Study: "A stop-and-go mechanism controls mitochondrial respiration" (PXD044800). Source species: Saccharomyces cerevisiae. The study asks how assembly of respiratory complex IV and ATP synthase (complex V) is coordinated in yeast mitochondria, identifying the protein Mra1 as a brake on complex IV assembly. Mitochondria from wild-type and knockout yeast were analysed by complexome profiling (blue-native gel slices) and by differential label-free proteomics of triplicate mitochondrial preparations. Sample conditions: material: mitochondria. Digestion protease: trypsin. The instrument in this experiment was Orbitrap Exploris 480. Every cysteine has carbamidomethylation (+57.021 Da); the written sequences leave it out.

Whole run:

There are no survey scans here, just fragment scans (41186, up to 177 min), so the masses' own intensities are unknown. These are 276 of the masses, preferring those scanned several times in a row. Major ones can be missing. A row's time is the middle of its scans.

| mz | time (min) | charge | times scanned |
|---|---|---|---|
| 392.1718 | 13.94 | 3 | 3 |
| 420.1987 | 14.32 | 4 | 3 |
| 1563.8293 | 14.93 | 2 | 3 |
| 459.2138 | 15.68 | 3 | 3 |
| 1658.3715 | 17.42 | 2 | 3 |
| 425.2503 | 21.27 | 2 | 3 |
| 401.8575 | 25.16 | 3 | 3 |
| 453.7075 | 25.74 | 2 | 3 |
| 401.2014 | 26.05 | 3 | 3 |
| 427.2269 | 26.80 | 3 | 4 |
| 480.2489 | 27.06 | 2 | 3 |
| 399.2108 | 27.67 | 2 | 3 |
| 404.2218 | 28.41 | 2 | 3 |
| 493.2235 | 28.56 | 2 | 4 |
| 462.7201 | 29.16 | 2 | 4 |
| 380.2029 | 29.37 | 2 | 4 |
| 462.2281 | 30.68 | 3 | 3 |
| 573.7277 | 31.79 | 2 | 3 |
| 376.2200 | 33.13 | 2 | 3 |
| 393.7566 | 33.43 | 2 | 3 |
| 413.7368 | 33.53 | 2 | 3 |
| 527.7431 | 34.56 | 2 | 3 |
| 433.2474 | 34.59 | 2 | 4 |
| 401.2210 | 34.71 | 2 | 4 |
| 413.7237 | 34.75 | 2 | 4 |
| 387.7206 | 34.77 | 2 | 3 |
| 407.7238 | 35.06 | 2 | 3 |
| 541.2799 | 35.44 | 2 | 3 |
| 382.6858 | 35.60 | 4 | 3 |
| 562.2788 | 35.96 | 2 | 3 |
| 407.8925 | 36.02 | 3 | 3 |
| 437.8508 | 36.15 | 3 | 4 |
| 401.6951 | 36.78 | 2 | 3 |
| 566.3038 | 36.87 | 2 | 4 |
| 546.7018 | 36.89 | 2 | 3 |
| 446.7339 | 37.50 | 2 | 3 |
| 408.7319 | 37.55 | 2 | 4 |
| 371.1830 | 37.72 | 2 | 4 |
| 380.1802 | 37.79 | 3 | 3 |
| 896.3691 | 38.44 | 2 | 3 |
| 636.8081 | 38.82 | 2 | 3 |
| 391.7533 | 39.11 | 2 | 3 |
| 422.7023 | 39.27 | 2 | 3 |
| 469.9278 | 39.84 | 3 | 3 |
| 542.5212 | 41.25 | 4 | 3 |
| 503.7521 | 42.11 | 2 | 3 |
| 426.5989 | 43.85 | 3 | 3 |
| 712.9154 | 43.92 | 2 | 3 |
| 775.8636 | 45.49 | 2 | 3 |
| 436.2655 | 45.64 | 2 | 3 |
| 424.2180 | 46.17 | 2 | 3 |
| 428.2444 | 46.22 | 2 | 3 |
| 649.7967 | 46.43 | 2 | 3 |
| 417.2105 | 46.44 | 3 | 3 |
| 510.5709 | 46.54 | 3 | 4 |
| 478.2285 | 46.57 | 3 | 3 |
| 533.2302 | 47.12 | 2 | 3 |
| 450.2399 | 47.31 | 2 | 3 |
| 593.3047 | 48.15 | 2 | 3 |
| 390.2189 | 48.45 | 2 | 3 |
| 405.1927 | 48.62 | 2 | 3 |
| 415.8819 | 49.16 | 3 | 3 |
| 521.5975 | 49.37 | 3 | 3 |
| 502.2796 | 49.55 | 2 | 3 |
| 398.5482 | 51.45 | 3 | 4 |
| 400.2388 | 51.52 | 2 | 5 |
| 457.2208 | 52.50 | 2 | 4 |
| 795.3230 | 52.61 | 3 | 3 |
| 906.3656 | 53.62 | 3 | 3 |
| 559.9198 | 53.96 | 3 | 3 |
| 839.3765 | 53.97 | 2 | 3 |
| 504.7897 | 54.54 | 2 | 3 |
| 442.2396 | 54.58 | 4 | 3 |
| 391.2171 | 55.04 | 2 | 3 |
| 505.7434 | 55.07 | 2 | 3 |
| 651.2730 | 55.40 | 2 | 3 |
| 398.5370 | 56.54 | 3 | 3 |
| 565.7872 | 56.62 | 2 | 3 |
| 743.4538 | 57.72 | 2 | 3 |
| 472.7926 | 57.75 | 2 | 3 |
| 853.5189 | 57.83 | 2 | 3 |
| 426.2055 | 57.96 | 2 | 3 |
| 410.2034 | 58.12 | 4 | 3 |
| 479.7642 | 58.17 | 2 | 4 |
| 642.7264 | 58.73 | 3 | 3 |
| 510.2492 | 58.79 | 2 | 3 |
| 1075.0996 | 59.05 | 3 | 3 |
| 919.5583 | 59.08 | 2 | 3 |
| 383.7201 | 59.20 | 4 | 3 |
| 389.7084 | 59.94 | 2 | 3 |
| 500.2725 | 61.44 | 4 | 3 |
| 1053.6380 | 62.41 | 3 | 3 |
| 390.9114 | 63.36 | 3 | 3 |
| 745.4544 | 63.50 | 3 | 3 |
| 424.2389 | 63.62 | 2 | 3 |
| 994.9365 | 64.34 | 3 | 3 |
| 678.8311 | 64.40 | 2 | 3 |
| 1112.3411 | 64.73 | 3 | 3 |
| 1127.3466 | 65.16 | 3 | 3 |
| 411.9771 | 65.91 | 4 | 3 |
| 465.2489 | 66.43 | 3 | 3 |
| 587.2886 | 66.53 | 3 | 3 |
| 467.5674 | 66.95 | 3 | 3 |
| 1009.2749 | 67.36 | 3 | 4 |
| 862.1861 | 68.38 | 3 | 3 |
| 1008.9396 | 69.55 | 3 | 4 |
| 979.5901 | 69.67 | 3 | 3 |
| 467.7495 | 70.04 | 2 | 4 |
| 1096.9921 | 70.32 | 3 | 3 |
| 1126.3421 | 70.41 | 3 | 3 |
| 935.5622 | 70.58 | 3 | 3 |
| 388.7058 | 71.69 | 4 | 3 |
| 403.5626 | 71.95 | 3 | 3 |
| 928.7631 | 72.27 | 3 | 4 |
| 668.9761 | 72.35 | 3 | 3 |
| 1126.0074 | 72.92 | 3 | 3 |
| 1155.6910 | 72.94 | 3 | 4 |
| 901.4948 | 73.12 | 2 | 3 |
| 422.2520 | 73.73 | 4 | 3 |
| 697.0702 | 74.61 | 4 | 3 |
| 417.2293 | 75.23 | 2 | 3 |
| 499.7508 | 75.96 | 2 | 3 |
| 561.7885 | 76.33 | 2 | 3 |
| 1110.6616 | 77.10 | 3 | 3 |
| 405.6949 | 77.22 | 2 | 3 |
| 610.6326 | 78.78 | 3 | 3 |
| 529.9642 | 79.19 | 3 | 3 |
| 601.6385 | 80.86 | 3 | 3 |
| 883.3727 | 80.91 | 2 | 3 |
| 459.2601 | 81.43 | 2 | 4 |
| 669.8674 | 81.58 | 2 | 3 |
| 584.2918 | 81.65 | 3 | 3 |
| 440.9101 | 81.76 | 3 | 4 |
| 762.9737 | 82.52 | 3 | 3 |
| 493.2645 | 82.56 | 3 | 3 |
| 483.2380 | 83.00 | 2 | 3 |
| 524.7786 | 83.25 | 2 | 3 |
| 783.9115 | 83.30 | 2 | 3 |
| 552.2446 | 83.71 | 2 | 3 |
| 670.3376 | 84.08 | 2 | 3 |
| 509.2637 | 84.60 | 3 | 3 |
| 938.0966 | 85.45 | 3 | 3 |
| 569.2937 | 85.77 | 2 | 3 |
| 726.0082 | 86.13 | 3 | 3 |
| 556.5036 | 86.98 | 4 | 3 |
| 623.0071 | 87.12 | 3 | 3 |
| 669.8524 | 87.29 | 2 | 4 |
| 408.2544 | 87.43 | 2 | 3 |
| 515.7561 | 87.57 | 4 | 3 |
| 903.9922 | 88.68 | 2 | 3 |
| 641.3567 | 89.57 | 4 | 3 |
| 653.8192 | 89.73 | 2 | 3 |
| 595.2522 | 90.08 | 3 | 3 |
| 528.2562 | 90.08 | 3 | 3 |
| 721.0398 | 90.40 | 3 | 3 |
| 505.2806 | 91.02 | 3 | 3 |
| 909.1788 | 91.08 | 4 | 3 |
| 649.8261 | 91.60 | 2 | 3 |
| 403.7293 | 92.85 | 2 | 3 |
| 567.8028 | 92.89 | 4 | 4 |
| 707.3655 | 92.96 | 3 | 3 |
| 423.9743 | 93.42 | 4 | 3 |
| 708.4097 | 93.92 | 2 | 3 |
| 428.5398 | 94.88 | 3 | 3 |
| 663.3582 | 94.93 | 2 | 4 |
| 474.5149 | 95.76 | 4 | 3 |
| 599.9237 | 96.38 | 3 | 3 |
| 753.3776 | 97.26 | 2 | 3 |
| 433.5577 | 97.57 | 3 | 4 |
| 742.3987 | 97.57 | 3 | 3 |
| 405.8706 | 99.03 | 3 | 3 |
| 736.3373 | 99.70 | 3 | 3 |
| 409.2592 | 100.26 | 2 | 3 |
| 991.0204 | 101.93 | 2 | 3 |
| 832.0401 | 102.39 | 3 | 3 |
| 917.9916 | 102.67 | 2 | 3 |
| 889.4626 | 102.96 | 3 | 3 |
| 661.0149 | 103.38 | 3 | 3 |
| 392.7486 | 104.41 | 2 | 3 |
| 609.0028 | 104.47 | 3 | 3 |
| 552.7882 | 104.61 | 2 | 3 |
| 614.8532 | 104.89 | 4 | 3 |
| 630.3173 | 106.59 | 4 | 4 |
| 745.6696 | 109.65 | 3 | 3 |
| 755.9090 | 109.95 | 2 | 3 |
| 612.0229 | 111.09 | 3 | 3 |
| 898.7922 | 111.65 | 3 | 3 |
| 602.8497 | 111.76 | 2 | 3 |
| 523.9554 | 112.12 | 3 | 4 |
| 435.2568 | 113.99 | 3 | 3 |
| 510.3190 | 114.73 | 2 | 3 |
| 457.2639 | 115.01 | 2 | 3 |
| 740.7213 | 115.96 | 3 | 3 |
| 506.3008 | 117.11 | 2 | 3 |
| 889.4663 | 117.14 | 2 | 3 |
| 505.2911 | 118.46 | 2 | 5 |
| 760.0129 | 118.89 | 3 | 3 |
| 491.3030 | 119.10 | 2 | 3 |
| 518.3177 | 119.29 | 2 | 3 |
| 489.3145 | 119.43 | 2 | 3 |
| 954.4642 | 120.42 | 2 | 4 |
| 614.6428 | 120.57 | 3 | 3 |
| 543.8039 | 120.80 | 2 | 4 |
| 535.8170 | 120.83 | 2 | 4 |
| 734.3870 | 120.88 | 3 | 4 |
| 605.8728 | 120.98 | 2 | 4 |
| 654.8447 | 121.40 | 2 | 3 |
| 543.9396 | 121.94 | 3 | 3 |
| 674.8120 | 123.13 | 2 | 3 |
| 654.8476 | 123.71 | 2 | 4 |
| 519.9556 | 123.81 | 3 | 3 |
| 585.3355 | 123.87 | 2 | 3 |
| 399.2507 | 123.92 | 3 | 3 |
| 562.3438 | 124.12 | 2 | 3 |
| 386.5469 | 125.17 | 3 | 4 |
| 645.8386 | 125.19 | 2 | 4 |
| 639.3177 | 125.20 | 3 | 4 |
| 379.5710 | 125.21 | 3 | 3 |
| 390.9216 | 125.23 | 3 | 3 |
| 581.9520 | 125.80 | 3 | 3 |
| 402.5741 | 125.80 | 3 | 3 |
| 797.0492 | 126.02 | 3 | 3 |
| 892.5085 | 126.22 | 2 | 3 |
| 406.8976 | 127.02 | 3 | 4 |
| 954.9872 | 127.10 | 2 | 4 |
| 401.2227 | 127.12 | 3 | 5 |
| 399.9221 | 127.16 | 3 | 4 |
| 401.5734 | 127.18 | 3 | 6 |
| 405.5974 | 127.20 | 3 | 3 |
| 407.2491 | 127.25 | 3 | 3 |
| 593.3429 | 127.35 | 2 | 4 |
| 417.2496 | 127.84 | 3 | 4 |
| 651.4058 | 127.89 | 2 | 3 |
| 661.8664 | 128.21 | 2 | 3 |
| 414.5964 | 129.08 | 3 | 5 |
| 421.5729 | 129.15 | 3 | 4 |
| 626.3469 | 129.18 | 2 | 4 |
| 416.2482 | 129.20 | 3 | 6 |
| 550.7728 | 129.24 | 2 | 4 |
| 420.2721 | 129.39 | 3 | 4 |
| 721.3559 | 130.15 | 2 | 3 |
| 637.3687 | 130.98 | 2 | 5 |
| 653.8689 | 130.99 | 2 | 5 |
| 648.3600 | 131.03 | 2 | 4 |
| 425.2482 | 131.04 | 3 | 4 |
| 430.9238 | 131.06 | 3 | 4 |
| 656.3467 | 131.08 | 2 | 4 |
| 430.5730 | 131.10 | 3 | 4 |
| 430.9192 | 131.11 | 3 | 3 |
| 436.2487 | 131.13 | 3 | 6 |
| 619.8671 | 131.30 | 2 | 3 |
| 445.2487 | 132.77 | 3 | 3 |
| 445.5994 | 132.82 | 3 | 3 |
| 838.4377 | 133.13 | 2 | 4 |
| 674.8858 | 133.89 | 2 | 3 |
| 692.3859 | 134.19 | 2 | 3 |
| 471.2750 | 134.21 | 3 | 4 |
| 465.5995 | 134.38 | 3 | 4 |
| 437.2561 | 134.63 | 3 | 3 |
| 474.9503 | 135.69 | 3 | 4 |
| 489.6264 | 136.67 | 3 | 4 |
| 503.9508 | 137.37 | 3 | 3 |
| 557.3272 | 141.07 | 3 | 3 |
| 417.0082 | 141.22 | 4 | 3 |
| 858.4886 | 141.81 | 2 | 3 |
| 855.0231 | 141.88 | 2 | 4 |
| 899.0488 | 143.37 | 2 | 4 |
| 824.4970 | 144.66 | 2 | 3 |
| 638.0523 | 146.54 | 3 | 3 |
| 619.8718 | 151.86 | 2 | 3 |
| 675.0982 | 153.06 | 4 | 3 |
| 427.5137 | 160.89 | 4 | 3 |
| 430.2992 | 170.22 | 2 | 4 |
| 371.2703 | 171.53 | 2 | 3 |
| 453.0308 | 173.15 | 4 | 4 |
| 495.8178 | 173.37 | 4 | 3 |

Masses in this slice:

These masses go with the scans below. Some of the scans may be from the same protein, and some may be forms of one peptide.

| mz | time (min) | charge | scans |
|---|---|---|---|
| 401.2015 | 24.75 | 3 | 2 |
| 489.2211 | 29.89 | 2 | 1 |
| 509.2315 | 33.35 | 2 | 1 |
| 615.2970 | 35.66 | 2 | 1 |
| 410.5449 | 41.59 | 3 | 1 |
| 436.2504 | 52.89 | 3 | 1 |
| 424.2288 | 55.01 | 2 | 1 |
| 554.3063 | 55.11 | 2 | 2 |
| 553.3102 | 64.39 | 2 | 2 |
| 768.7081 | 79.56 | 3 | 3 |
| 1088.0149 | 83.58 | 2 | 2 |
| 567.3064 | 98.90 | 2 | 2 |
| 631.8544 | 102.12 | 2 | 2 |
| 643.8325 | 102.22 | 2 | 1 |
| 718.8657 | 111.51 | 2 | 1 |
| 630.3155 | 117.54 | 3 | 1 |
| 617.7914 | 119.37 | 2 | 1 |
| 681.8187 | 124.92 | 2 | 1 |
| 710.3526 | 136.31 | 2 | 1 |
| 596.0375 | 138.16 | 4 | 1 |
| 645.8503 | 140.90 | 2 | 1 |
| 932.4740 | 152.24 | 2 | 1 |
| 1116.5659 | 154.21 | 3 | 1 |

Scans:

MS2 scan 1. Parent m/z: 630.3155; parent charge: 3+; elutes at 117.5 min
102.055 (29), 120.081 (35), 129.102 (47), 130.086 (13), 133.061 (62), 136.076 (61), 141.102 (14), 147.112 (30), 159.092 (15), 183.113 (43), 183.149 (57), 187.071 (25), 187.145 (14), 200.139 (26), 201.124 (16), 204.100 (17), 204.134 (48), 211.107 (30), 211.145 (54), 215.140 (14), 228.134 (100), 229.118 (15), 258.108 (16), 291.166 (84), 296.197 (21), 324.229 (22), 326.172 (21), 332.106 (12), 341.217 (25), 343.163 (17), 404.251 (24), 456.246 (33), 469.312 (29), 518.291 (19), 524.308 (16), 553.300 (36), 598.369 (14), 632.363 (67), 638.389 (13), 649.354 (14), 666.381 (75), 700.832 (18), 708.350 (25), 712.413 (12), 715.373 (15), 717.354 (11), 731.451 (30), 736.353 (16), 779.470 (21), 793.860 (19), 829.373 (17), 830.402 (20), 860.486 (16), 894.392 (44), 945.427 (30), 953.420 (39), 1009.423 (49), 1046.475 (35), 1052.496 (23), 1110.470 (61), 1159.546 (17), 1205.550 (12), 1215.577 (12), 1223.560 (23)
Best match: LNLDPLLTDDM[Oxidation]NNLSGK
Posterior probability: 0.99
Protein: Mitochondrial inner membrane m-AAA protease component YTA10 (AFG3, P39925)
Peak assignments: 147.11 is y1, 204.13 is y2, 291.17 is y3, 404.25 is y4, 518.29 is y5, 894.39 is y8, 1009.42 is y9, 1110.47 is y10, 1223.56 is y11, 717.35 is y13(2+), 228.13 is b2, 341.22 is b3, 456.25 is b4, 553.30 is b5, 666.38 is b6, 779.47 is b7, 129.10 is y1-H2O, 130.09 is y1-NH3, 715.37 is y7-CH4SO, 830.40 is y8-CH4SO, 945.43 is y9-CH4SO, 1046.48 is y10-CH4SO, 1205.55 is y11-H2O, 708.35 is y13-H2O(2+), 211.11 is b2-NH3, 649.35 is b6-NH3, 200.14 is a2, 638.39 is a6, 183.11 is LS-H2O internal, 183.15 is PL-CO internal, 187.15 is LT-CO internal, 201.12 is LS internal, 211.15 is PL internal, 215.14 is LT internal, 229.12 is LD internal, 324.23 is PLL internal, 326.17 is LDP internal, 332.11 is TDD internal, 343.16 is NLD internal

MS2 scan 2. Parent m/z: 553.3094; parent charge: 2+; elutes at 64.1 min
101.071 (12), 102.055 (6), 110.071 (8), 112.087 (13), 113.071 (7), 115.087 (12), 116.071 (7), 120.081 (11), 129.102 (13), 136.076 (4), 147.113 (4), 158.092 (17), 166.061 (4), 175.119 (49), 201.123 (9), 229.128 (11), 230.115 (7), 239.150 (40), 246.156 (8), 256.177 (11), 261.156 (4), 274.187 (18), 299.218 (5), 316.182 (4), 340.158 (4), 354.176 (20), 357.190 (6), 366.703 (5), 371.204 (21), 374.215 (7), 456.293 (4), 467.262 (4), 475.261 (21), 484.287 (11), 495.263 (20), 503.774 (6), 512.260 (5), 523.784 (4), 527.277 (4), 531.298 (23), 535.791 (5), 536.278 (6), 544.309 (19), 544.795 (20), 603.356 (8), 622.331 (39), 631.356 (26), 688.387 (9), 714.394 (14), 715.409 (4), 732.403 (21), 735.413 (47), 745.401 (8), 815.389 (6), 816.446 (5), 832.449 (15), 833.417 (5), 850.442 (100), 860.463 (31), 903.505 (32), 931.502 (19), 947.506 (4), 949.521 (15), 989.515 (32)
Best match: VRDLFTQAR
Posterior probability: 0.99
Protein: Mitochondrial inner membrane m-AAA protease component YTA10 (AFG3, P39925)
Peak assignments: 175.12 is y1, 246.16 is y2, 374.22 is y3, 475.26 is y4, 622.33 is y5, 735.41 is y6, 850.44 is y7, 503.77 is y8(2+), 256.18 is b2, 371.20 is b3, 484.29 is b4, 631.36 is b5, 316.18 is b5(2+), 732.40 is b6, 366.70 is b6(2+), 860.46 is b7, 931.50 is b8, 158.09 is y1-NH3, 229.13 is y2-NH3, 357.19 is y3-NH3, 833.42 is y7-NH3, 989.52 is y8-NH3, 495.26 is y8-NH3(2+), 239.15 is b2-NH3, 354.18 is b3-NH3, 467.26 is b4-NH3, 714.39 is b6-H2O, 456.29 is a4, 903.51 is a8, 544.31 is p-H2O(2+), 544.80 is p-NH3(2+), 230.12 is TQ internal, 101.07 is Q immonium, 112.09 is R-NH3 immonium, 120.08 is F immonium

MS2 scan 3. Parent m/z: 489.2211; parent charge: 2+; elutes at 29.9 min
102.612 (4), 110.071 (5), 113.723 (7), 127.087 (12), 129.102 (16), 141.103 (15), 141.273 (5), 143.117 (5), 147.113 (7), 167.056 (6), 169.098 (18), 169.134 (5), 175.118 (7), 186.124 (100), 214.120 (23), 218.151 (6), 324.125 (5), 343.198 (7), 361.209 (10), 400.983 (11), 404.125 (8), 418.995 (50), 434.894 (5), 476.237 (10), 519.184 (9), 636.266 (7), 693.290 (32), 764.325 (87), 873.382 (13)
Best match: NVAGCDE[Methyl]AK
Posterior probability: 0.90
Protein: Mitochondrial inner membrane m-AAA protease component YTA10 (AFG3, P39925)
Peak assignments: 147.11 is y1, 218.15 is y2, 361.21 is y3, 476.24 is y4, 636.27 is y5, 693.29 is y6, 764.33 is y7, 214.12 is b2, 129.10 is y1-H2O, 343.20 is y3-H2O, 186.12 is a2, 404.13 is AGCD internal

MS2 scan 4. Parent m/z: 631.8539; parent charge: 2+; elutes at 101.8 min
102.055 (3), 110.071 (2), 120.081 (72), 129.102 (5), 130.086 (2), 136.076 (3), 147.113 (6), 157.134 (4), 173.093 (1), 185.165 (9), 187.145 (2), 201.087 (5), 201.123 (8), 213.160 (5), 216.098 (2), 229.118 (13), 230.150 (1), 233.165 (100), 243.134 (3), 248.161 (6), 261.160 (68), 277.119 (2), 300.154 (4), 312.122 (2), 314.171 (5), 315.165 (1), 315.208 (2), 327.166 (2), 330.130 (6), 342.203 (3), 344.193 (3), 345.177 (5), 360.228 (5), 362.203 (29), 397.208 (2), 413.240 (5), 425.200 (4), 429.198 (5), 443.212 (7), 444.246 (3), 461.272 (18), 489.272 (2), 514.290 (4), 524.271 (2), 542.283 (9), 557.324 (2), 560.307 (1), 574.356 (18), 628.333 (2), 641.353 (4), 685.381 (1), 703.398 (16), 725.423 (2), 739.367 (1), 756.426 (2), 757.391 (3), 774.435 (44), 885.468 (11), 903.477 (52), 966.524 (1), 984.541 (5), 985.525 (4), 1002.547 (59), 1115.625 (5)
Best match: FLVEAELVNTK
Posterior probability: 0.99
Protein: Mitochondrial inner membrane m-AAA protease component YTA10 (AFG3, P39925)
Peak assignments: 147.11 is y1, 248.16 is y2, 362.20 is y3, 461.27 is y4, 574.36 is y5, 703.40 is y6, 774.44 is y7, 903.48 is y8, 1002.55 is y9, 1115.63 is y10, 261.16 is b2, 360.23 is b3, 489.27 is b4, 560.31 is b5, 129.10 is y1-H2O, 130.09 is y1-NH3, 230.15 is y2-H2O, 344.19 is y3-H2O, 345.18 is y3-NH3, 444.25 is y4-NH3, 557.32 is y5-NH3, 756.43 is y7-H2O, 885.47 is y8-H2O, 984.54 is y9-H2O, 985.53 is y9-NH3, 233.17 is a2, 173.09 is EA-CO internal, 185.17 is LV-CO internal, 201.09 is EA internal, 201.12 is VE-CO internal, 213.16 is LV internal, 216.10 is NT internal, 229.12 is VE internal, 243.13 is EL internal, 300.15 is VEA internal, 314.17 is AEL internal, 315.17 is VNT internal, 330.13 is EAE internal, 342.20 is LVE internal, 413.24 is LVEA internal, 429.20 is VEAE internal, 443.21 is EAEL internal, 102.06 is E immonium, 120.08 is F immonium

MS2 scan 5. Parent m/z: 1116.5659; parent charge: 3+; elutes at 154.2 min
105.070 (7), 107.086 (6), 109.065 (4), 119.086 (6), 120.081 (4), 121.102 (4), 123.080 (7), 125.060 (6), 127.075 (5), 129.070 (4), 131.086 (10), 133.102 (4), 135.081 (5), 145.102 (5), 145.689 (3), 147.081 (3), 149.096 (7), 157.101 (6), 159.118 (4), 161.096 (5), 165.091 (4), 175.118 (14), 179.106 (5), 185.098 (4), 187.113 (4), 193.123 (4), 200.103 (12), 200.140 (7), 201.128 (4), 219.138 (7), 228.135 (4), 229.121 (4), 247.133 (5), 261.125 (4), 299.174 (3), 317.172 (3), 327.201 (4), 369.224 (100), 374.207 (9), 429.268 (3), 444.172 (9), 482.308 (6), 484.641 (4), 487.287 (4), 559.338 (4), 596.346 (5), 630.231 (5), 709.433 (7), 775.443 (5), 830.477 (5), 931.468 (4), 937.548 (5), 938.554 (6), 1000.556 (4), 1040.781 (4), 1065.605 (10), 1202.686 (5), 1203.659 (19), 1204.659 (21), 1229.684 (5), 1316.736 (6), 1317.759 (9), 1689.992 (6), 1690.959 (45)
Best match: QVVSFTIGSVDIFEEQM[Oxidation]DQIQDLLNIPPR
Posterior probability: 0.90
Protein: Mitochondrial inner membrane m-AAA protease component YTA10 (AFG3, P39925)
Peak assignments: 175.12 is y1, 369.22 is y3, 482.31 is y4, 596.35 is y5, 709.43 is y6, 937.55 is y8, 1065.61 is y9, 228.14 is b2, 327.20 is b3, 775.44 is b7, 1000.56 is b10-H2O, 200.14 is a2, 120.08 is F immonium, 938.55 is y8+i

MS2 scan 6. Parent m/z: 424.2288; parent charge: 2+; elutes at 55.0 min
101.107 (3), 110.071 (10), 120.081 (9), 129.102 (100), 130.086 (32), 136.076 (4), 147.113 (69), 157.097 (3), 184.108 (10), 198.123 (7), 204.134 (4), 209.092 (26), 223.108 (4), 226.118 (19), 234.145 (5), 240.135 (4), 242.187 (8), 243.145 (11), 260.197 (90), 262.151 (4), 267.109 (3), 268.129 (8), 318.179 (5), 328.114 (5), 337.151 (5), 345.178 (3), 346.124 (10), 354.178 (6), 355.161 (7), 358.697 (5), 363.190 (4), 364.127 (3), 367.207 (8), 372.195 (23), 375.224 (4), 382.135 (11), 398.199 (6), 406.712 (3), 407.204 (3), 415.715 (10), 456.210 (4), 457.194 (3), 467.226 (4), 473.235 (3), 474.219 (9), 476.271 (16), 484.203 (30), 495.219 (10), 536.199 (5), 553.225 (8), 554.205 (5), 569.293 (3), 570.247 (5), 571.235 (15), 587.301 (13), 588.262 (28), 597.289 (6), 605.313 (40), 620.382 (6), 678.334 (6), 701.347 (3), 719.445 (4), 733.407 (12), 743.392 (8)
Best match: NKETDIK
Posterior probability: 0.99
Protein: Mitochondrial inner membrane m-AAA protease component YTA10 (AFG3, P39925)
Peak assignments: 147.11 is y1, 260.20 is y2, 375.22 is y3, 476.27 is y4, 605.31 is y5, 733.41 is y6, 367.21 is y6(2+), 243.15 is b2, 473.24 is b4, 588.26 is b5, 701.35 is b6, 129.10 is y1-H2O, 130.09 is y1-NH3, 242.19 is y2-H2O, 587.30 is y5-H2O, 358.70 is y6-NH3(2+), 226.12 is b2-NH3, 354.18 is b3-H2O, 355.16 is b3-NH3, 456.21 is b4-NH3, 570.25 is b5-H2O, 571.24 is b5-NH3, 415.72 is p-NH3(2+), 328.11 is ETD-H2O internal, 346.12 is ETD internal, 474.22 is KETD internal, 101.11 is K immonium

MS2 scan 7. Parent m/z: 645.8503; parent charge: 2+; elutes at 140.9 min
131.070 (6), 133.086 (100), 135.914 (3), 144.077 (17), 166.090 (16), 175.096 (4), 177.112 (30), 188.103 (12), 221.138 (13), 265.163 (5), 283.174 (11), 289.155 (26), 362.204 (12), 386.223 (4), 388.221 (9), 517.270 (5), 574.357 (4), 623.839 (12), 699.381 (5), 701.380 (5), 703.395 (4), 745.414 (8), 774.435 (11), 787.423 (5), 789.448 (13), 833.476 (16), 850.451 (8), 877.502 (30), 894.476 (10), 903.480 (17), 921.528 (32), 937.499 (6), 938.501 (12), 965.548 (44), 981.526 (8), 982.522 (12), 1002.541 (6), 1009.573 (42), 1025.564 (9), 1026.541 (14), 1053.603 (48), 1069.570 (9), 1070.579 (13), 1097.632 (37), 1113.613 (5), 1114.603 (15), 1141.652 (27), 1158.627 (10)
Compared with scan 4, this peptide measures about 27.99 Da heavier. Shared peaks include that scan's y3, y5, y6, y7, y8 and y9. Shifted by that mass: scan 4's b2 to 289.16, b3 to 388.22, b4 to 517.27.
Best match: [Formyl]-FLVEAELVNTK
Posterior probability: 0.85
Competing matches: other (confidence 0.15)
Protein: Mitochondrial inner membrane m-AAA protease component YTA10 (AFG3, P39925)
Peak assignments: 362.20 is y3, 574.36 is y5, 703.40 is y6, 774.44 is y7, 903.48 is y8, 1002.54 is y9, 289.16 is b2, 388.22 is b3, 517.27 is b4, 1097.63 is y10-H2O

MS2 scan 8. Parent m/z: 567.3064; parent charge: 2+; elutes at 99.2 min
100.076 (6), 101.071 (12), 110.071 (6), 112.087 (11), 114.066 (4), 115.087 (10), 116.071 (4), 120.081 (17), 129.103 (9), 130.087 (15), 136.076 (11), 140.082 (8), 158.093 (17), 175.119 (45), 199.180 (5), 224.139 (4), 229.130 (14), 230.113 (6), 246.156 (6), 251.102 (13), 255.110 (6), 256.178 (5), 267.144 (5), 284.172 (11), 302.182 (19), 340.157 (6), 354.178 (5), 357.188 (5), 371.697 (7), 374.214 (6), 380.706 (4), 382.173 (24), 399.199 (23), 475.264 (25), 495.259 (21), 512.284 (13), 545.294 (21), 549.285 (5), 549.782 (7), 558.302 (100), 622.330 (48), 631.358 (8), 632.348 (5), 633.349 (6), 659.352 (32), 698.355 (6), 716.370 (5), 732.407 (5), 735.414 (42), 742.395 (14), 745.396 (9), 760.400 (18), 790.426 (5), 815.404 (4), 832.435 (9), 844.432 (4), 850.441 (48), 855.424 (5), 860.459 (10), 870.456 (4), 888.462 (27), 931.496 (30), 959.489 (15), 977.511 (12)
Against scan 2, the neutral mass is about 27.99 Da heavier. The peaks in common include scan 2's y1, y2, y3, y4, y5, y6 and y7. Shifted by that mass: that scan's b2 to 284.17, b3 to 399.20, b4 to 512.28, b5 to 659.35, b6 to 760.40.
Best match: [Formyl]-VRDLFTQAR
Posterior probability: 0.90
Protein: Mitochondrial inner membrane m-AAA protease component YTA10 (AFG3, P39925)
Peak assignments: 175.12 is y1, 246.16 is y2, 374.21 is y3, 475.26 is y4, 622.33 is y5, 735.41 is y6, 850.44 is y7, 284.17 is b2, 399.20 is b3, 512.28 is b4, 659.35 is b5, 760.40 is b6, 380.71 is b6(2+), 888.46 is b7, 959.49 is b8, 158.09 is y1-NH3, 229.13 is y2-NH3, 357.19 is y3-NH3, 832.44 is y7-H2O, 267.14 is b2-NH3, 382.17 is b3-NH3, 495.26 is b4-NH3, 742.40 is b6-H2O, 371.70 is b6-H2O(2+), 870.46 is b7-H2O, 100.08 is a1, 256.18 is a2, 631.36 is a5, 732.41 is a6, 860.46 is a7, 931.50 is a8, 558.30 is p-H2O(2+), 230.11 is TQ internal, 101.07 is Q immonium, 112.09 is R-NH3 immonium, 120.08 is F immonium

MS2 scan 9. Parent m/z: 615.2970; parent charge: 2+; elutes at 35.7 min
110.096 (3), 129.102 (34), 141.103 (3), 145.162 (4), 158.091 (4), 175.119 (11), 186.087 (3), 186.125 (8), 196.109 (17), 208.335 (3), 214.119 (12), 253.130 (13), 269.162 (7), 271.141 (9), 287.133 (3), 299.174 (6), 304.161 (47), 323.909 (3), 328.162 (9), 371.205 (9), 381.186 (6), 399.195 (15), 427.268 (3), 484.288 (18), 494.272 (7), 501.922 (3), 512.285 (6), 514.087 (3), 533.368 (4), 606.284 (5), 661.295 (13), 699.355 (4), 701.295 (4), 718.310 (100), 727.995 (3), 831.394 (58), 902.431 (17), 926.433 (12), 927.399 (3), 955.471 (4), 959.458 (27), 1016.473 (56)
Best match: [Formyl]-GKGGALGGANDER
Posterior probability: 0.85
Competing matches: other (confidence 0.15)
Protein: Mitochondrial inner membrane m-AAA protease component YTA10 (AFG3, P39925)
Peak assignments: 175.12 is y1, 304.16 is y2, 661.30 is y6, 718.31 is y7, 831.39 is y8, 902.43 is y9, 959.46 is y10, 1016.47 is y11, 214.12 is b2, 271.14 is b3, 328.16 is b4, 399.20 is b5, 512.29 is b6, 926.43 is b11, 158.09 is y1-NH3, 287.13 is y2-NH3, 701.30 is y7-NH3, 196.11 is b2-H2O, 253.13 is b3-H2O, 381.19 is b5-H2O, 494.27 is b6-H2O, 186.13 is a2, 371.21 is a5, 484.29 is a6, 606.28 is p-H2O(2+), 186.09 is AN internal, 299.17 is GGAL internal

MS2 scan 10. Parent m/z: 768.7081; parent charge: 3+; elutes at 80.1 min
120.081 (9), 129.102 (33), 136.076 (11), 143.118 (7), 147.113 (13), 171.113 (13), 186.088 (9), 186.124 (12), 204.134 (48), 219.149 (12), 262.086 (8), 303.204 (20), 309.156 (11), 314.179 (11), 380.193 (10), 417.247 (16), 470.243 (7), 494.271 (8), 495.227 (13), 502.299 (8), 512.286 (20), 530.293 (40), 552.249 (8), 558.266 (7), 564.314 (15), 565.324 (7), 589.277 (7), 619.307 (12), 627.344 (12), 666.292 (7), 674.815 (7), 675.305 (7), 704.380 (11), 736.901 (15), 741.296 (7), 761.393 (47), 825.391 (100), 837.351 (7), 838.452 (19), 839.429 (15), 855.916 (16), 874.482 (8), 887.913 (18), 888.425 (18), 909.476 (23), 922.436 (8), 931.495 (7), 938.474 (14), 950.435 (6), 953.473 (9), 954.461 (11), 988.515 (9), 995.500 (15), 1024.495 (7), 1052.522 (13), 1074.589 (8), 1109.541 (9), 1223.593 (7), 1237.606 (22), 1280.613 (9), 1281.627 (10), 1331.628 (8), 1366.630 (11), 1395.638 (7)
Best match: KINSSPPNAN[Deamidated]GGGGGGLGGM[Oxidation]FNVGK
Posterior probability: 0.98
Protein: Mitochondrial inner membrane m-AAA protease component YTA10 (AFG3, P39925)
Peak assignments: 147.11 is y1, 204.13 is y2, 303.20 is y3, 417.25 is y4, 564.31 is y5, 825.39 is y8, 938.47 is y9, 995.50 is y10, 1052.52 is y11, 1109.54 is y12, 1223.59 is y14, 1280.61 is y15, 1395.64 is y16, 887.91 is y20(2+), 530.29 is b5, 627.34 is b6, 314.18 is b6(2+), 838.45 is b8, 909.48 is b9, 1024.50 is b10, 1366.63 is b16, 129.10 is y1-H2O, 186.12 is y2-H2O, 761.39 is y8-CH4SO, 874.48 is y9-CH4SO, 931.50 is y10-CH4SO, 988.52 is y11-CH4SO, 1331.63 is y16-CH4SO, 855.92 is y20-CH4SO(2+), 922.44 is y21-H2O(2+), 512.29 is b5-H2O, 589.28 is b13-H2O(2+), 674.82 is b16-H2O(2+), 675.31 is b16-NH3(2+), 502.30 is a5, 143.12 is GL-CO internal, 171.11 is GL internal, 186.09 is NA internal, 262.09 is GGM[Oxidation] internal, 309.16 is PPN internal, 380.19 is PPNA internal, 120.08 is F immonium, 1281.63 is y15+i

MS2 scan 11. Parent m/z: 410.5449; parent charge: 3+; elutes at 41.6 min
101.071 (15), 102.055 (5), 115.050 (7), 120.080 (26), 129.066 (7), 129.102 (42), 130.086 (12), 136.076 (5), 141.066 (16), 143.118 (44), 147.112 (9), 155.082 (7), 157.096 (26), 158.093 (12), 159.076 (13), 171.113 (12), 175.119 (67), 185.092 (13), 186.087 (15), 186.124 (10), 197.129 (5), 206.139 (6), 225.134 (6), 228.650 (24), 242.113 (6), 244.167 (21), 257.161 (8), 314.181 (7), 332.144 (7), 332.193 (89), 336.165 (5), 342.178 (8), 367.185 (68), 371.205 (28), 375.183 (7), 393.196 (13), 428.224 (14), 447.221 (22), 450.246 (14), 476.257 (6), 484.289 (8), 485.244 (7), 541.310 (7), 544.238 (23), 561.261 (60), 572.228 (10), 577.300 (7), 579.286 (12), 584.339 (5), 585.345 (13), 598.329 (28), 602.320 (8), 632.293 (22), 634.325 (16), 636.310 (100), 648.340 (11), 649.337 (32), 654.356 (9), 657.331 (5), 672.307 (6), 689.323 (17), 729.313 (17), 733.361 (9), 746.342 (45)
Best match: GKGGALGGAND[Methyl]E[Methyl]R
Posterior probability: 0.80
Competing matches: GKGGALGGANDE[Methyl]R[Methyl] (confidence 0.10)
Protein: Mitochondrial inner membrane m-AAA protease component YTA10 (AFG3, P39925)
Peak assignments, taking the likeliest candidate: 175.12 is y1, 447.22 is y3, 561.26 is y4, 632.29 is y5, 689.32 is y6, 746.34 is y7, 186.12 is b2, 371.21 is b5, 484.29 is b6, 541.31 is b7, 598.33 is b8, 158.09 is y1-NH3, 544.24 is y4-NH3, 336.17 is y6-H2O(2+), 729.31 is y7-NH3, 485.24 is y10-H2O(2+), 225.13 is b3-H2O, 186.09 is GGA internal, 314.18 is KGGA internal

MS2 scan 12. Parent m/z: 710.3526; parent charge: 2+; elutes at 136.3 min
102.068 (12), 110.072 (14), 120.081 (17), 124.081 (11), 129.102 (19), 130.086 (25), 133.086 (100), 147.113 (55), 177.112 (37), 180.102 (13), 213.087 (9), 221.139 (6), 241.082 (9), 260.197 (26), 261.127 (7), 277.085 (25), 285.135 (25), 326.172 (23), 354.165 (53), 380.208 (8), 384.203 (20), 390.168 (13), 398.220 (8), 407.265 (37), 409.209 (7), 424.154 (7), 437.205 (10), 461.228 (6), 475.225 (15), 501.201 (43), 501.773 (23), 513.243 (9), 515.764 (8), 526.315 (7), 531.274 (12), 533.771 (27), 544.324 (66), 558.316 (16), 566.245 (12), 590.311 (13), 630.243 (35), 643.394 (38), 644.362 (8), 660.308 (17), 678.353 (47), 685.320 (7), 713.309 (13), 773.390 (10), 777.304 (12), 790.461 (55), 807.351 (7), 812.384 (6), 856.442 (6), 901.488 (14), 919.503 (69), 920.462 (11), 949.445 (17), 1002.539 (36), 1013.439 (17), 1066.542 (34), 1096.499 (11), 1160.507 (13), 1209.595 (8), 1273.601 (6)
Best match: [Gln->pyro-Glu]-QEIM[Oxidation]EFVHFLK
Posterior probability: 0.99
Protein: Mitochondrial inner membrane m-AAA protease component YTA10 (AFG3, P39925)
Peak assignments: 147.11 is y1, 260.20 is y2, 407.27 is y3, 544.32 is y4, 643.39 is y5, 790.46 is y6, 919.50 is y7, 1066.54 is y8, 533.77 is y8(2+), 590.31 is y9(2+), 241.08 is b2, 354.17 is b3, 501.20 is b4, 630.24 is b5, 1013.44 is b8, 1160.51 is b9, 1273.60 is b10, 129.10 is y1-H2O, 130.09 is y1-NH3, 526.32 is y4-H2O, 901.49 is y7-H2O, 1002.54 is y8-CH4SO, 501.77 is y8-CH4SO(2+), 558.32 is y9-CH4SO(2+), 437.21 is b4-CH4SO, 566.25 is b5-CH4SO, 713.31 is b6-CH4SO, 812.38 is b7-CH4SO, 949.45 is b8-CH4SO, 1209.60 is b10-CH4SO, 213.09 is a2, 326.17 is a3, 678.35 is p-CH4SO(2+), 261.13 is IM[Oxidation] internal, 277.09 is M[Oxidation]E internal, 285.14 is HF internal, 384.20 is FVH internal, 390.17 is EIM[Oxidation] internal, 398.22 is HFL internal, 424.15 is M[Oxidation]EF internal, 513.24 is EFVH internal, 531.27 is FVHF internal, 110.07 is H immonium, 120.08 is F immonium

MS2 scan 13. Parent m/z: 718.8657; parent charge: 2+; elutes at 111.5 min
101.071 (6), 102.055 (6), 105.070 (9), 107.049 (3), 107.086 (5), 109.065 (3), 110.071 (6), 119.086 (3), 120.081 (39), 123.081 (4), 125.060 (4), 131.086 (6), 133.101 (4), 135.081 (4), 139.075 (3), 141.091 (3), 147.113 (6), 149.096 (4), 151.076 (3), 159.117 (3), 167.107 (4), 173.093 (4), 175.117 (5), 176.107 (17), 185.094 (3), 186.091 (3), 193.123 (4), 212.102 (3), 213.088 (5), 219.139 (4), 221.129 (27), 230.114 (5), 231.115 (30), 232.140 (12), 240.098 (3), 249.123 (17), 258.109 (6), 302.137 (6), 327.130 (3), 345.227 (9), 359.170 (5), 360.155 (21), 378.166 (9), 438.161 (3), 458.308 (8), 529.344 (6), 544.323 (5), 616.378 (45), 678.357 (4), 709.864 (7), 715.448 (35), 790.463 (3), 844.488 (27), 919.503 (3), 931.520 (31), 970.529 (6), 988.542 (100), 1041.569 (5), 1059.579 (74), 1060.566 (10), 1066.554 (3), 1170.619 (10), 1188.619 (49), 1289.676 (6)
Against scan 12, the neutral mass is about 17.03 Da heavier. The peaks in common include scan 12's y1, y4, y6 and y7. Shifted by that mass: scan 12's b2 to 258.11.
Best match: QEIM[Oxidation]EFVHFLK
Posterior probability: 0.90
Protein: Mitochondrial inner membrane m-AAA protease component YTA10 (AFG3, P39925)
Peak assignments: 147.11 is y1, 544.32 is y4, 790.46 is y6, 919.50 is y7, 258.11 is b2, 240.10 is b2-H2O, 101.07 is a1, 230.11 is a2, 709.86 is p-H2O(2+), 102.06 is E immonium, 110.07 is H immonium, 120.08 is F immonium

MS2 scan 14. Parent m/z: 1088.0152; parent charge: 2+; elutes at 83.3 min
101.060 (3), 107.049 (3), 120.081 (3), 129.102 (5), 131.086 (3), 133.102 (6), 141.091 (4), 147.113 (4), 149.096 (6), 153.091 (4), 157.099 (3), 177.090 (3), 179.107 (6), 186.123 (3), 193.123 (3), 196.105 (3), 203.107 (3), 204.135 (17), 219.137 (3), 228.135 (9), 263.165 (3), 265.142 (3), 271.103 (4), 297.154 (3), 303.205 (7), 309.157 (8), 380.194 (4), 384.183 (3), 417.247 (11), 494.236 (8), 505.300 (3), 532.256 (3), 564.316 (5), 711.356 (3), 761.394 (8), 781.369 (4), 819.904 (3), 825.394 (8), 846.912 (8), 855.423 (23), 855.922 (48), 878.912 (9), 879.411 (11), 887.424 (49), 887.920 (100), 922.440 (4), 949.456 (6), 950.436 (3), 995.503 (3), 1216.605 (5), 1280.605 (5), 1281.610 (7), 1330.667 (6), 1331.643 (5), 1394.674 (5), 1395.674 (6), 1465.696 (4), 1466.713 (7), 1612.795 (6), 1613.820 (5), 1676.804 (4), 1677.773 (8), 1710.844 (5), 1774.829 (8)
Relative to scan 10, this peptide measures about 129.09 Da lighter. The peaks in common include that scan's y1, y2, y3, y4, y5, y8, y10 and y15.
Best match: INSSPPNANGGGGGGLGGM[Oxidation]FNVGK
Posterior probability: 0.99
Protein: Mitochondrial inner membrane m-AAA protease component YTA10 (AFG3, P39925)
Peak assignments: 147.11 is y1, 204.14 is y2, 303.21 is y3, 417.25 is y4, 564.32 is y5, 711.36 is y6, 825.39 is y8, 995.50 is y10, 1280.61 is y15, 1465.70 is y17, 1676.80 is y19, 887.42 is y20(2+), 228.14 is b2, 129.10 is y1-H2O, 186.12 is y2-H2O, 761.39 is y8-CH4SO, 1216.61 is y15-CH4SO, 1612.80 is y19-CH4SO, 855.42 is y20-CH4SO(2+), 878.91 is y20-NH3(2+), 297.15 is b3-H2O, 384.18 is b4-H2O, 309.16 is PPN internal, 380.19 is PPNA internal, 494.24 is PPNAN internal, 120.08 is F immonium, 879.41 is y20-NH3(2+)+i, 887.92 is y20(2+)+i, 1281.61 is y15+i

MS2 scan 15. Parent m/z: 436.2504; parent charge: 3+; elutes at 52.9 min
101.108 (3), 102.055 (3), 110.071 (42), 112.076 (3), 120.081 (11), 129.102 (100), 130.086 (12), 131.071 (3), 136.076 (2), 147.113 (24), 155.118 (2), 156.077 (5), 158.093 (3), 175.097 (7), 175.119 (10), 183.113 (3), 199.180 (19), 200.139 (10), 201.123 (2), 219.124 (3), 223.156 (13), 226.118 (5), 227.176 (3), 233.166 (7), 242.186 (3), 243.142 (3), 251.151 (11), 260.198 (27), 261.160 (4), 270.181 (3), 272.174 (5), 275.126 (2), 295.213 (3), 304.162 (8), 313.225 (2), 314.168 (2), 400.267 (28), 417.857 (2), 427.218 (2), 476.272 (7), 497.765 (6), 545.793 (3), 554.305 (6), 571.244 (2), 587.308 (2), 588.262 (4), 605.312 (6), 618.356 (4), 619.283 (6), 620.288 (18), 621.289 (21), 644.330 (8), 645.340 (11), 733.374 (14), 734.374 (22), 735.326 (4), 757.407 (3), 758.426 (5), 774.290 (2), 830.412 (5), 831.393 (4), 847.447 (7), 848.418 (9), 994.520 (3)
Compared with scan 6, this peptide measures about 459.29 Da heavier. Shared peaks include that scan's y1, y2, y4 and y5.
Best match: AKLFNKETDIK
Posterior probability: 0.99
Protein: Mitochondrial inner membrane m-AAA protease component YTA10 (AFG3, P39925)
Peak assignments: 147.11 is y1, 260.20 is y2, 476.27 is y4, 605.31 is y5, 847.45 is y7, 994.52 is y8, 497.77 is y8(2+), 554.31 is y9(2+), 618.36 is y10(2+), 200.14 is b2, 313.23 is b3, 129.10 is y1-H2O, 130.09 is y1-NH3, 242.19 is y2-H2O, 587.31 is y5-H2O, 545.79 is y9-NH3(2+), 183.11 is b2-NH3, 295.21 is b3-H2O, 101.11 is K immonium, 102.06 is E immonium, 120.08 is F immonium

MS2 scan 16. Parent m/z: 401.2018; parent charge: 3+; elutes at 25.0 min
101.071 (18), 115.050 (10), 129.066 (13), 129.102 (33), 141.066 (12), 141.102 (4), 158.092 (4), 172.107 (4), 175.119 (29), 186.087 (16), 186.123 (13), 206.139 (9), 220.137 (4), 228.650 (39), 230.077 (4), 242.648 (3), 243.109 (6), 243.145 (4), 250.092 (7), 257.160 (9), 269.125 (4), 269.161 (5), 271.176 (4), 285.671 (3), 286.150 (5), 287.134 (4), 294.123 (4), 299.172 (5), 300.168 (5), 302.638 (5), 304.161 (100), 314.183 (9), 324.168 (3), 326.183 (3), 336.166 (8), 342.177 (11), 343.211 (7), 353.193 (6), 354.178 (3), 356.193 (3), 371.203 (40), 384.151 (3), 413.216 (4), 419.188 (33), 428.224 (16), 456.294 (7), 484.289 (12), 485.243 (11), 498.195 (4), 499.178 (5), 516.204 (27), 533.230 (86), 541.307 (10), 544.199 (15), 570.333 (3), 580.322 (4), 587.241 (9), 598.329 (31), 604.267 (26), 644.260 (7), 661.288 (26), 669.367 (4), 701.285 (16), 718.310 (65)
Relative to scan 9, the neutral mass is about 28.00 Da lighter. Shared peaks include scan 9's y1, y2, y6 and y7. Moved by the same mass: scan 9's b2 to 186.12, b3 to 243.15, b4 to 300.17, b5 to 371.20, b6 to 484.29.
Best match: GKGGALGGANDER
Posterior probability: 0.99
Protein: Mitochondrial inner membrane m-AAA protease component YTA10 (AFG3, P39925)
Peak assignments: 175.12 is y1, 304.16 is y2, 419.19 is y3, 533.23 is y4, 604.27 is y5, 302.64 is y5(2+), 661.29 is y6, 718.31 is y7, 186.12 is b2, 243.15 is b3, 300.17 is b4, 371.20 is b5, 484.29 is b6, 242.65 is b6(2+), 541.31 is b7, 598.33 is b8, 669.37 is b9, 158.09 is y1-NH3, 286.15 is y2-H2O, 287.13 is y2-NH3, 516.20 is y4-NH3, 587.24 is y5-NH3, 294.12 is y5-NH3(2+), 644.26 is y6-NH3, 701.29 is y7-NH3, 353.19 is b5-H2O, 354.18 is b5-NH3, 580.32 is b8-H2O, 326.18 is b9-H2O(2+), 343.21 is a5, 456.29 is a6, 570.33 is a8, 101.07 is GA-CO internal, 115.05 is GG internal, 129.07 is GA internal, 186.09 is AN internal, 230.08 is ND internal, 243.11 is GAN internal, 299.17 is GGAL internal, 314.18 is KGGA internal

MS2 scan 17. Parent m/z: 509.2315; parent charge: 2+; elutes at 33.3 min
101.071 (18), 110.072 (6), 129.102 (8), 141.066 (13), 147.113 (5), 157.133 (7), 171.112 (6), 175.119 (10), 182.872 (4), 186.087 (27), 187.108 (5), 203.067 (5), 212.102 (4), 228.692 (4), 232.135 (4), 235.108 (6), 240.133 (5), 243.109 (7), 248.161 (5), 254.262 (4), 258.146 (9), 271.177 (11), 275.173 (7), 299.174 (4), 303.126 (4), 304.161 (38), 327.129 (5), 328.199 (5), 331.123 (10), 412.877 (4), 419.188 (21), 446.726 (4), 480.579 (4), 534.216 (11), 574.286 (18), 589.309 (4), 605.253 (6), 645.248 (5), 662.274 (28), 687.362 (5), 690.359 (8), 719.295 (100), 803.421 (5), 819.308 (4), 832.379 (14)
Relative to scan 16, the neutral mass is about 184.14 Da lighter. Recurring here: that scan's y1, y2 and y3.
Best match: GGALGGAN[Deamidated]DER
Posterior probability: 0.99
Protein: Mitochondrial inner membrane m-AAA protease component YTA10 (AFG3, P39925)
Peak assignments: 175.12 is y1, 304.16 is y2, 419.19 is y3, 534.22 is y4, 605.25 is y5, 303.13 is y5(2+), 662.27 is y6, 719.30 is y7, 832.38 is y8, 186.09 is b3, 299.17 is b4, 645.25 is y6-NH3, 271.18 is a4, 171.11 is LG internal

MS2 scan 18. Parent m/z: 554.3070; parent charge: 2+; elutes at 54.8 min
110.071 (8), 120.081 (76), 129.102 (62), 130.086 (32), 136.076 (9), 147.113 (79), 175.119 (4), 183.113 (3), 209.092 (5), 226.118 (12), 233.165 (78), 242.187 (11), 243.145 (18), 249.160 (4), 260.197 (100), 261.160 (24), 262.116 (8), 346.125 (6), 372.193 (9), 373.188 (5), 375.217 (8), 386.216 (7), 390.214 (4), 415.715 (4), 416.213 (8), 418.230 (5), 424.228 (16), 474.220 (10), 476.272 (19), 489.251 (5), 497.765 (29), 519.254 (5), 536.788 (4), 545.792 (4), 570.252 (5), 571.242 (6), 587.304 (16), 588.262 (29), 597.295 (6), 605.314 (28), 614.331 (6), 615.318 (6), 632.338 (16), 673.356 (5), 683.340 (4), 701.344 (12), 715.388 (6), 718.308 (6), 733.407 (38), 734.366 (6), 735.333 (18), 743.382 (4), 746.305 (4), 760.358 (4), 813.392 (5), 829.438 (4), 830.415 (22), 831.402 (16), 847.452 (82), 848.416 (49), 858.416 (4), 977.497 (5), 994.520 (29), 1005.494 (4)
Against scan 15, this peptide measures about 199.13 Da lighter. The peaks in common include that scan's y1, y2, y4, y5, y7, y8 and y8(2+).
Best match: LFNKETDIK
Posterior probability: 0.99
Protein: Mitochondrial inner membrane m-AAA protease component YTA10 (AFG3, P39925)
Peak assignments: 147.11 is y1, 260.20 is y2, 476.27 is y4, 605.31 is y5, 733.41 is y6, 847.45 is y7, 424.23 is y7(2+), 994.52 is y8, 497.77 is y8(2+), 261.16 is b2, 632.34 is b5, 848.42 is b7, 129.10 is y1-H2O, 130.09 is y1-NH3, 242.19 is y2-H2O, 587.30 is y5-H2O, 829.44 is y7-H2O, 415.72 is y7-NH3(2+), 977.50 is y8-NH3, 489.25 is y8-NH3(2+), 614.33 is b5-H2O, 615.32 is b5-NH3, 233.17 is a2, 545.79 is p-NH3(2+), 243.15 is NK internal, 262.12 is FN internal, 346.13 is ETD internal, 390.21 is FNK internal, 474.22 is KETD internal, 519.25 is FNKE internal, 120.08 is F immonium

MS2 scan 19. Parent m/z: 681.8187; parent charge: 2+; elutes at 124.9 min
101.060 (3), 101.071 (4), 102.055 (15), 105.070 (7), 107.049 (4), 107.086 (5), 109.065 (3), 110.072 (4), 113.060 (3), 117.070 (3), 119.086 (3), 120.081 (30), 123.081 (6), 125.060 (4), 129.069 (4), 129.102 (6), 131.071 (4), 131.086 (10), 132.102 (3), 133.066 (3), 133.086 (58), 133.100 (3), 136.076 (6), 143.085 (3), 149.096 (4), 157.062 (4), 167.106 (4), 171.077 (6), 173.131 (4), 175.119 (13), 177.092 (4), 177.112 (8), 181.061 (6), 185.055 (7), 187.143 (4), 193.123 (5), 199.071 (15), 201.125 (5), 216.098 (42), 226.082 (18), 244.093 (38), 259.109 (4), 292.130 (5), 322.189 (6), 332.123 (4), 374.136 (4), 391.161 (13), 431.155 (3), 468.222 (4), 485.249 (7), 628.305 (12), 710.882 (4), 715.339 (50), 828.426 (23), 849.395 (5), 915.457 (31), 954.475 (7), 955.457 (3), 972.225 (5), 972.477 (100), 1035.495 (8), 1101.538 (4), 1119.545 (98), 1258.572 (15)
Best match: NEFGSLSE[Methyl]YFR
Posterior probability: 0.90
Protein: Mitochondrial inner membrane m-AAA protease component YTA10 (AFG3, P39925)
Peak assignments: 175.12 is y1, 322.19 is y2, 485.25 is y3, 628.31 is y4, 715.34 is y5, 828.43 is y6, 915.46 is y7, 972.48 is y8, 1119.55 is y9, 244.09 is b2, 391.16 is b3, 468.22 is y3-NH3, 954.48 is y8-H2O, 955.46 is y8-NH3, 1101.54 is y9-H2O, 226.08 is b2-H2O, 374.14 is b3-NH3, 431.16 is b4-NH3, 216.10 is a2, 201.13 is SL internal, 292.13 is FGS internal, 102.06 is E immonium, 120.08 is F immonium, 136.08 is Y immonium

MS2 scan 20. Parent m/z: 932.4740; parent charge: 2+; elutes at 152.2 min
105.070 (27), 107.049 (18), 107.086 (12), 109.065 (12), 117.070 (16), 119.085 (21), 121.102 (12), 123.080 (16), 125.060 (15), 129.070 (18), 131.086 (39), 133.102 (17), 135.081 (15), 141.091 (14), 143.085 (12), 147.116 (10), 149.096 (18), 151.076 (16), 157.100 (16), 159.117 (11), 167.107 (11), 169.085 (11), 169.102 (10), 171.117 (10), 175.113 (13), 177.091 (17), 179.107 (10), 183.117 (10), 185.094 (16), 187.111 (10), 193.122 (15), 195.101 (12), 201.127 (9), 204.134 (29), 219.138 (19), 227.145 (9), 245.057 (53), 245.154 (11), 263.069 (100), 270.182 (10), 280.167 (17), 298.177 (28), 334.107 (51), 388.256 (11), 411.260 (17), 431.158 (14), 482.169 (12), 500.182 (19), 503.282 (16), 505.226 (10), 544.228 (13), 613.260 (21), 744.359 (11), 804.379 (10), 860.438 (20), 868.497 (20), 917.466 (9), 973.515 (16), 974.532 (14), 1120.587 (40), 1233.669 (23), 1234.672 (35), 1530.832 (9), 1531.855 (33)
Best match: [Formyl]-SM[Oxidation]APSIIFIDEIDAIGK
Posterior probability: 0.90
Protein: Mitochondrial inner membrane m-AAA protease component YTA10 (AFG3, P39925)
Peak assignments: 204.13 is y2, 388.26 is y4, 503.28 is y5, 860.44 is y8, 973.52 is y9, 1120.59 is y10, 1233.67 is y11, 1530.83 is y14, 263.07 is b2, 334.11 is b3, 431.16 is b4, 744.36 is b7, 187.11 is y2-NH3, 245.06 is b2-H2O, 500.18 is b5-H2O, 613.26 is b6-H2O, 280.17 is PSI-H2O internal, 298.18 is PSI internal, 411.26 is PSII internal, 505.23 is FIDE internal

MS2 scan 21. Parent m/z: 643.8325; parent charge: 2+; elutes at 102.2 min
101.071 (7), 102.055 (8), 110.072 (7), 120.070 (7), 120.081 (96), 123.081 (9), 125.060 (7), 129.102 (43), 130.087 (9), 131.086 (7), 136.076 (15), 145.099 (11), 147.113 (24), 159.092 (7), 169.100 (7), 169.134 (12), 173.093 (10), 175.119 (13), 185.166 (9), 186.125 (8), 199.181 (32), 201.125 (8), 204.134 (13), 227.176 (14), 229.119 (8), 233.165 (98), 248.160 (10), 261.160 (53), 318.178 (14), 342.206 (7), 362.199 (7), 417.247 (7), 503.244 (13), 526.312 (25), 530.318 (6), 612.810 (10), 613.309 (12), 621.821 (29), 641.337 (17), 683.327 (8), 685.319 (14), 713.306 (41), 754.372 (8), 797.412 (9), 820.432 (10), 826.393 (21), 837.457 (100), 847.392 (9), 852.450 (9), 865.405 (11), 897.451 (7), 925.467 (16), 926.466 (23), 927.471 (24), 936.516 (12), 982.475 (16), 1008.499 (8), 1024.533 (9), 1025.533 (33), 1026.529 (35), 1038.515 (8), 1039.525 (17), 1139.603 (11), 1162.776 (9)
Compared with scan 4, the neutral mass is about 23.96 Da heavier. Recurring here: scan 4's b2, y1, y2 and y3. Shifted by that mass: scan 4's y10 to 1139.60.
Best match: FLVEAELVNTK with an aluminium ion in place of three protons (+23.958 Da) (unlocalised)
Posterior probability: 0.90
Protein: Mitochondrial inner membrane m-AAA protease component YTA10 (AFG3, P39925)
Peak assignments: 147.11 is y1, 248.16 is y2, 362.20 is y3, 1139.60 is y10, 261.16 is b2, 713.31 is b6, 826.39 is b7, 925.47 is b8, 1039.53 is b9, 129.10 is y1-H2O, 130.09 is y1-NH3, 1008.50 is y9-H2O, 233.17 is a2, 685.32 is a6, 102.06 is E immonium, 120.08 is F immonium

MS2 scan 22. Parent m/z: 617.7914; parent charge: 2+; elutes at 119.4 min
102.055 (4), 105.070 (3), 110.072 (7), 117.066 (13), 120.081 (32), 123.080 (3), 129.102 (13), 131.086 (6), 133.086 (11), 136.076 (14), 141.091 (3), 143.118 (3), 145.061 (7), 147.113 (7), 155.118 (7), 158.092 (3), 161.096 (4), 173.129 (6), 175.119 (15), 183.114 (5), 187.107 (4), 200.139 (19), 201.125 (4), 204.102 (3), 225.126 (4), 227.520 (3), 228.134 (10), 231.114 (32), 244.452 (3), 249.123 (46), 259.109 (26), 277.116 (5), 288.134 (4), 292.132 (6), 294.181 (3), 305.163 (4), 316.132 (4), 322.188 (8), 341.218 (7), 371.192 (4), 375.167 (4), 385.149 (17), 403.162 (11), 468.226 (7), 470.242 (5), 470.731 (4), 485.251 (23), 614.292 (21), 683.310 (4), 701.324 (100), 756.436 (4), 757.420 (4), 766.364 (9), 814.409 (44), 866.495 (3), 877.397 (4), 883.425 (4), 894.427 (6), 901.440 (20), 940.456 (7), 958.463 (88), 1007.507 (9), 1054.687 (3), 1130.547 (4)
Relative to scan 19, this peptide measures about 128.05 Da lighter. The peaks in common include scan 19's y1, y2 and y3.
Best match: EFGSLSEYFR
Posterior probability: 0.99
Protein: Mitochondrial inner membrane m-AAA protease component YTA10 (AFG3, P39925)
Peak assignments: 175.12 is y1, 322.19 is y2, 485.25 is y3, 614.29 is y4, 701.32 is y5, 814.41 is y6, 901.44 is y7, 958.46 is y8, 277.12 is b2, 158.09 is y1-NH3, 305.16 is y2-NH3, 468.23 is y3-NH3, 683.31 is y5-H2O, 883.43 is y7-H2O, 940.46 is y8-H2O, 470.73 is y8-H2O(2+), 259.11 is b2-H2O, 316.13 is b3-H2O, 403.16 is b4-H2O, 102.06 is a1, 249.12 is a2, 117.07 is GS-CO internal, 145.06 is GS internal, 173.13 is SL-CO internal, 183.11 is SL-H2O internal, 201.13 is SL internal, 292.13 is FGS internal, 120.08 is F immonium, 136.08 is Y immonium

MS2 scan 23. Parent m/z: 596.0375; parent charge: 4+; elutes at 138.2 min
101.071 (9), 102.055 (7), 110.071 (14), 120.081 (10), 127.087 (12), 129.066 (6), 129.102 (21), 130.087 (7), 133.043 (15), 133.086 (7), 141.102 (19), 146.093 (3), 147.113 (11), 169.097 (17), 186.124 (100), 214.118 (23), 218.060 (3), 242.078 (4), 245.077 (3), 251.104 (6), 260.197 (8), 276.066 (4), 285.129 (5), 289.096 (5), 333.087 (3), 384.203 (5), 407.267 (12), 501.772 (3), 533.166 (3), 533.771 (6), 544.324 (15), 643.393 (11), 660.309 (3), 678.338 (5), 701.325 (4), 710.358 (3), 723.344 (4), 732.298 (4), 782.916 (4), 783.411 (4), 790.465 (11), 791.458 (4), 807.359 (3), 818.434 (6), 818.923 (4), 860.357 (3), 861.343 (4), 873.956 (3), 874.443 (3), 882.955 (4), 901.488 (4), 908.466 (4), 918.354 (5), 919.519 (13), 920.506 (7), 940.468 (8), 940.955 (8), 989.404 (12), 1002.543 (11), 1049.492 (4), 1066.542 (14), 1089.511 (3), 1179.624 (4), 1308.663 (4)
Compared with scan 13, the neutral mass is about 944.40 Da heavier. Shared peaks include that scan's y1, y4 and y6.
Best match: NVAGCDEAKQEIM[Oxidation]EFVHFLK
Posterior probability: 0.99
Protein: Mitochondrial inner membrane m-AAA protease component YTA10 (AFG3, P39925)
Peak assignments: 147.11 is y1, 260.20 is y2, 407.27 is y3, 544.32 is y4, 643.39 is y5, 790.47 is y6, 1066.54 is y8, 533.77 is y8(2+), 1179.62 is y9, 1308.66 is y10, 782.92 is y12(2+), 818.43 is y13(2+), 882.96 is y14(2+), 940.47 is y15(2+), 723.34 is y18(3+), 214.12 is b2, 129.10 is y1-H2O, 130.09 is y1-NH3, 901.49 is y7-H2O, 1002.54 is y8-CH4SO, 501.77 is y8-CH4SO(2+), 710.36 is y11-NH3(2+), 873.96 is y14-H2O(2+), 874.44 is y14-NH3(2+), 908.47 is y15-CH4SO(2+), 186.12 is a2, 129.07 is AG internal, 218.06 is GC internal, 245.08 is DE internal, 276.07 is CD internal, 289.10 is AGC internal, 333.09 is GCD internal, 384.20 is FVH internal, 101.07 is Q immonium, 102.06 is E immonium, 110.07 is H immonium, 120.08 is F immonium, 133.04 is C(cam) immonium, 783.41 is y12(2+)+i

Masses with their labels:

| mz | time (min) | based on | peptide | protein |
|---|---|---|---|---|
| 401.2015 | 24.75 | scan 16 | GKGGALGGANDER | AFG3 |
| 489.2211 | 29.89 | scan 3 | NVAGCDE[Methyl]AK | AFG3 |
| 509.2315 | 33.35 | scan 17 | GGALGGAN[Deamidated]DER | AFG3 |
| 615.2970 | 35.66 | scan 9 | [Formyl]-GKGGALGGANDER | AFG3 |
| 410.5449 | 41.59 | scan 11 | GKGGALGGAND[Methyl]E[Methyl]R (site uncertain) | AFG3 |
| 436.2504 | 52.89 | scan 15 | AKLFNKETDIK | AFG3 |
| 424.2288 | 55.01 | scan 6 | NKETDIK | AFG3 |
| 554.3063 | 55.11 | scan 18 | LFNKETDIK | AFG3 |
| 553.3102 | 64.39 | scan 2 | VRDLFTQAR | AFG3 |
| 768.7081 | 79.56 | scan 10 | KINSSPPNAN[Deamidated]GGGGGGLGGM[Oxidation]FNVGK | AFG3 |
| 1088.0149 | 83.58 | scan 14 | INSSPPNANGGGGGGLGGM[Oxidation]FNVGK | AFG3 |
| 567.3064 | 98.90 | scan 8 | [Formyl]-VRDLFTQAR | AFG3 |
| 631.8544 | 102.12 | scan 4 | FLVEAELVNTK | AFG3 |
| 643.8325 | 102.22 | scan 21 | FLVEAELVNTK and an aluminium ion in place of three protons (+23.958 Da), position not fixed by the fragments | AFG3 |
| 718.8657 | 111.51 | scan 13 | QEIM[Oxidation]EFVHFLK | AFG3 |
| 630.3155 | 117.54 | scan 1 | LNLDPLLTDDM[Oxidation]NNLSGK | AFG3 |
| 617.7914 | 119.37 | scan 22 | EFGSLSEYFR | AFG3 |
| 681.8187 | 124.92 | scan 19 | NEFGSLSE[Methyl]YFR | AFG3 |
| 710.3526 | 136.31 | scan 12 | [Gln->pyro-Glu]-QEIM[Oxidation]EFVHFLK | AFG3 |
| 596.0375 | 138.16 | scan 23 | NVAGCDEAKQEIM[Oxidation]EFVHFLK | AFG3 |
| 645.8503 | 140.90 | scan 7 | [Formyl]-FLVEAELVNTK | AFG3 |
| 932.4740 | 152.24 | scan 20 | [Formyl]-SM[Oxidation]APSIIFIDEIDAIGK | AFG3 |
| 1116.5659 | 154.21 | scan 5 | QVVSFTIGSVDIFEEQM[Oxidation]DQIQDLLNIPPR | AFG3 |

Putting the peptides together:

- Scans 1, 2, 3, 4, 5, 6, 7, 8, 9, 10, 11, 12, 13, 14, 15, 16, 17, 18, 19, 20, 21, 22 and 23: 17 peptides of Mitochondrial inner membrane m-AAA protease component YTA10 (AFG3, P39925). These scans cover residues 102-112, 172-211, 247-271, 274-284, 289-308, 369-394, 397-409 and 476-492 of its 761 residues.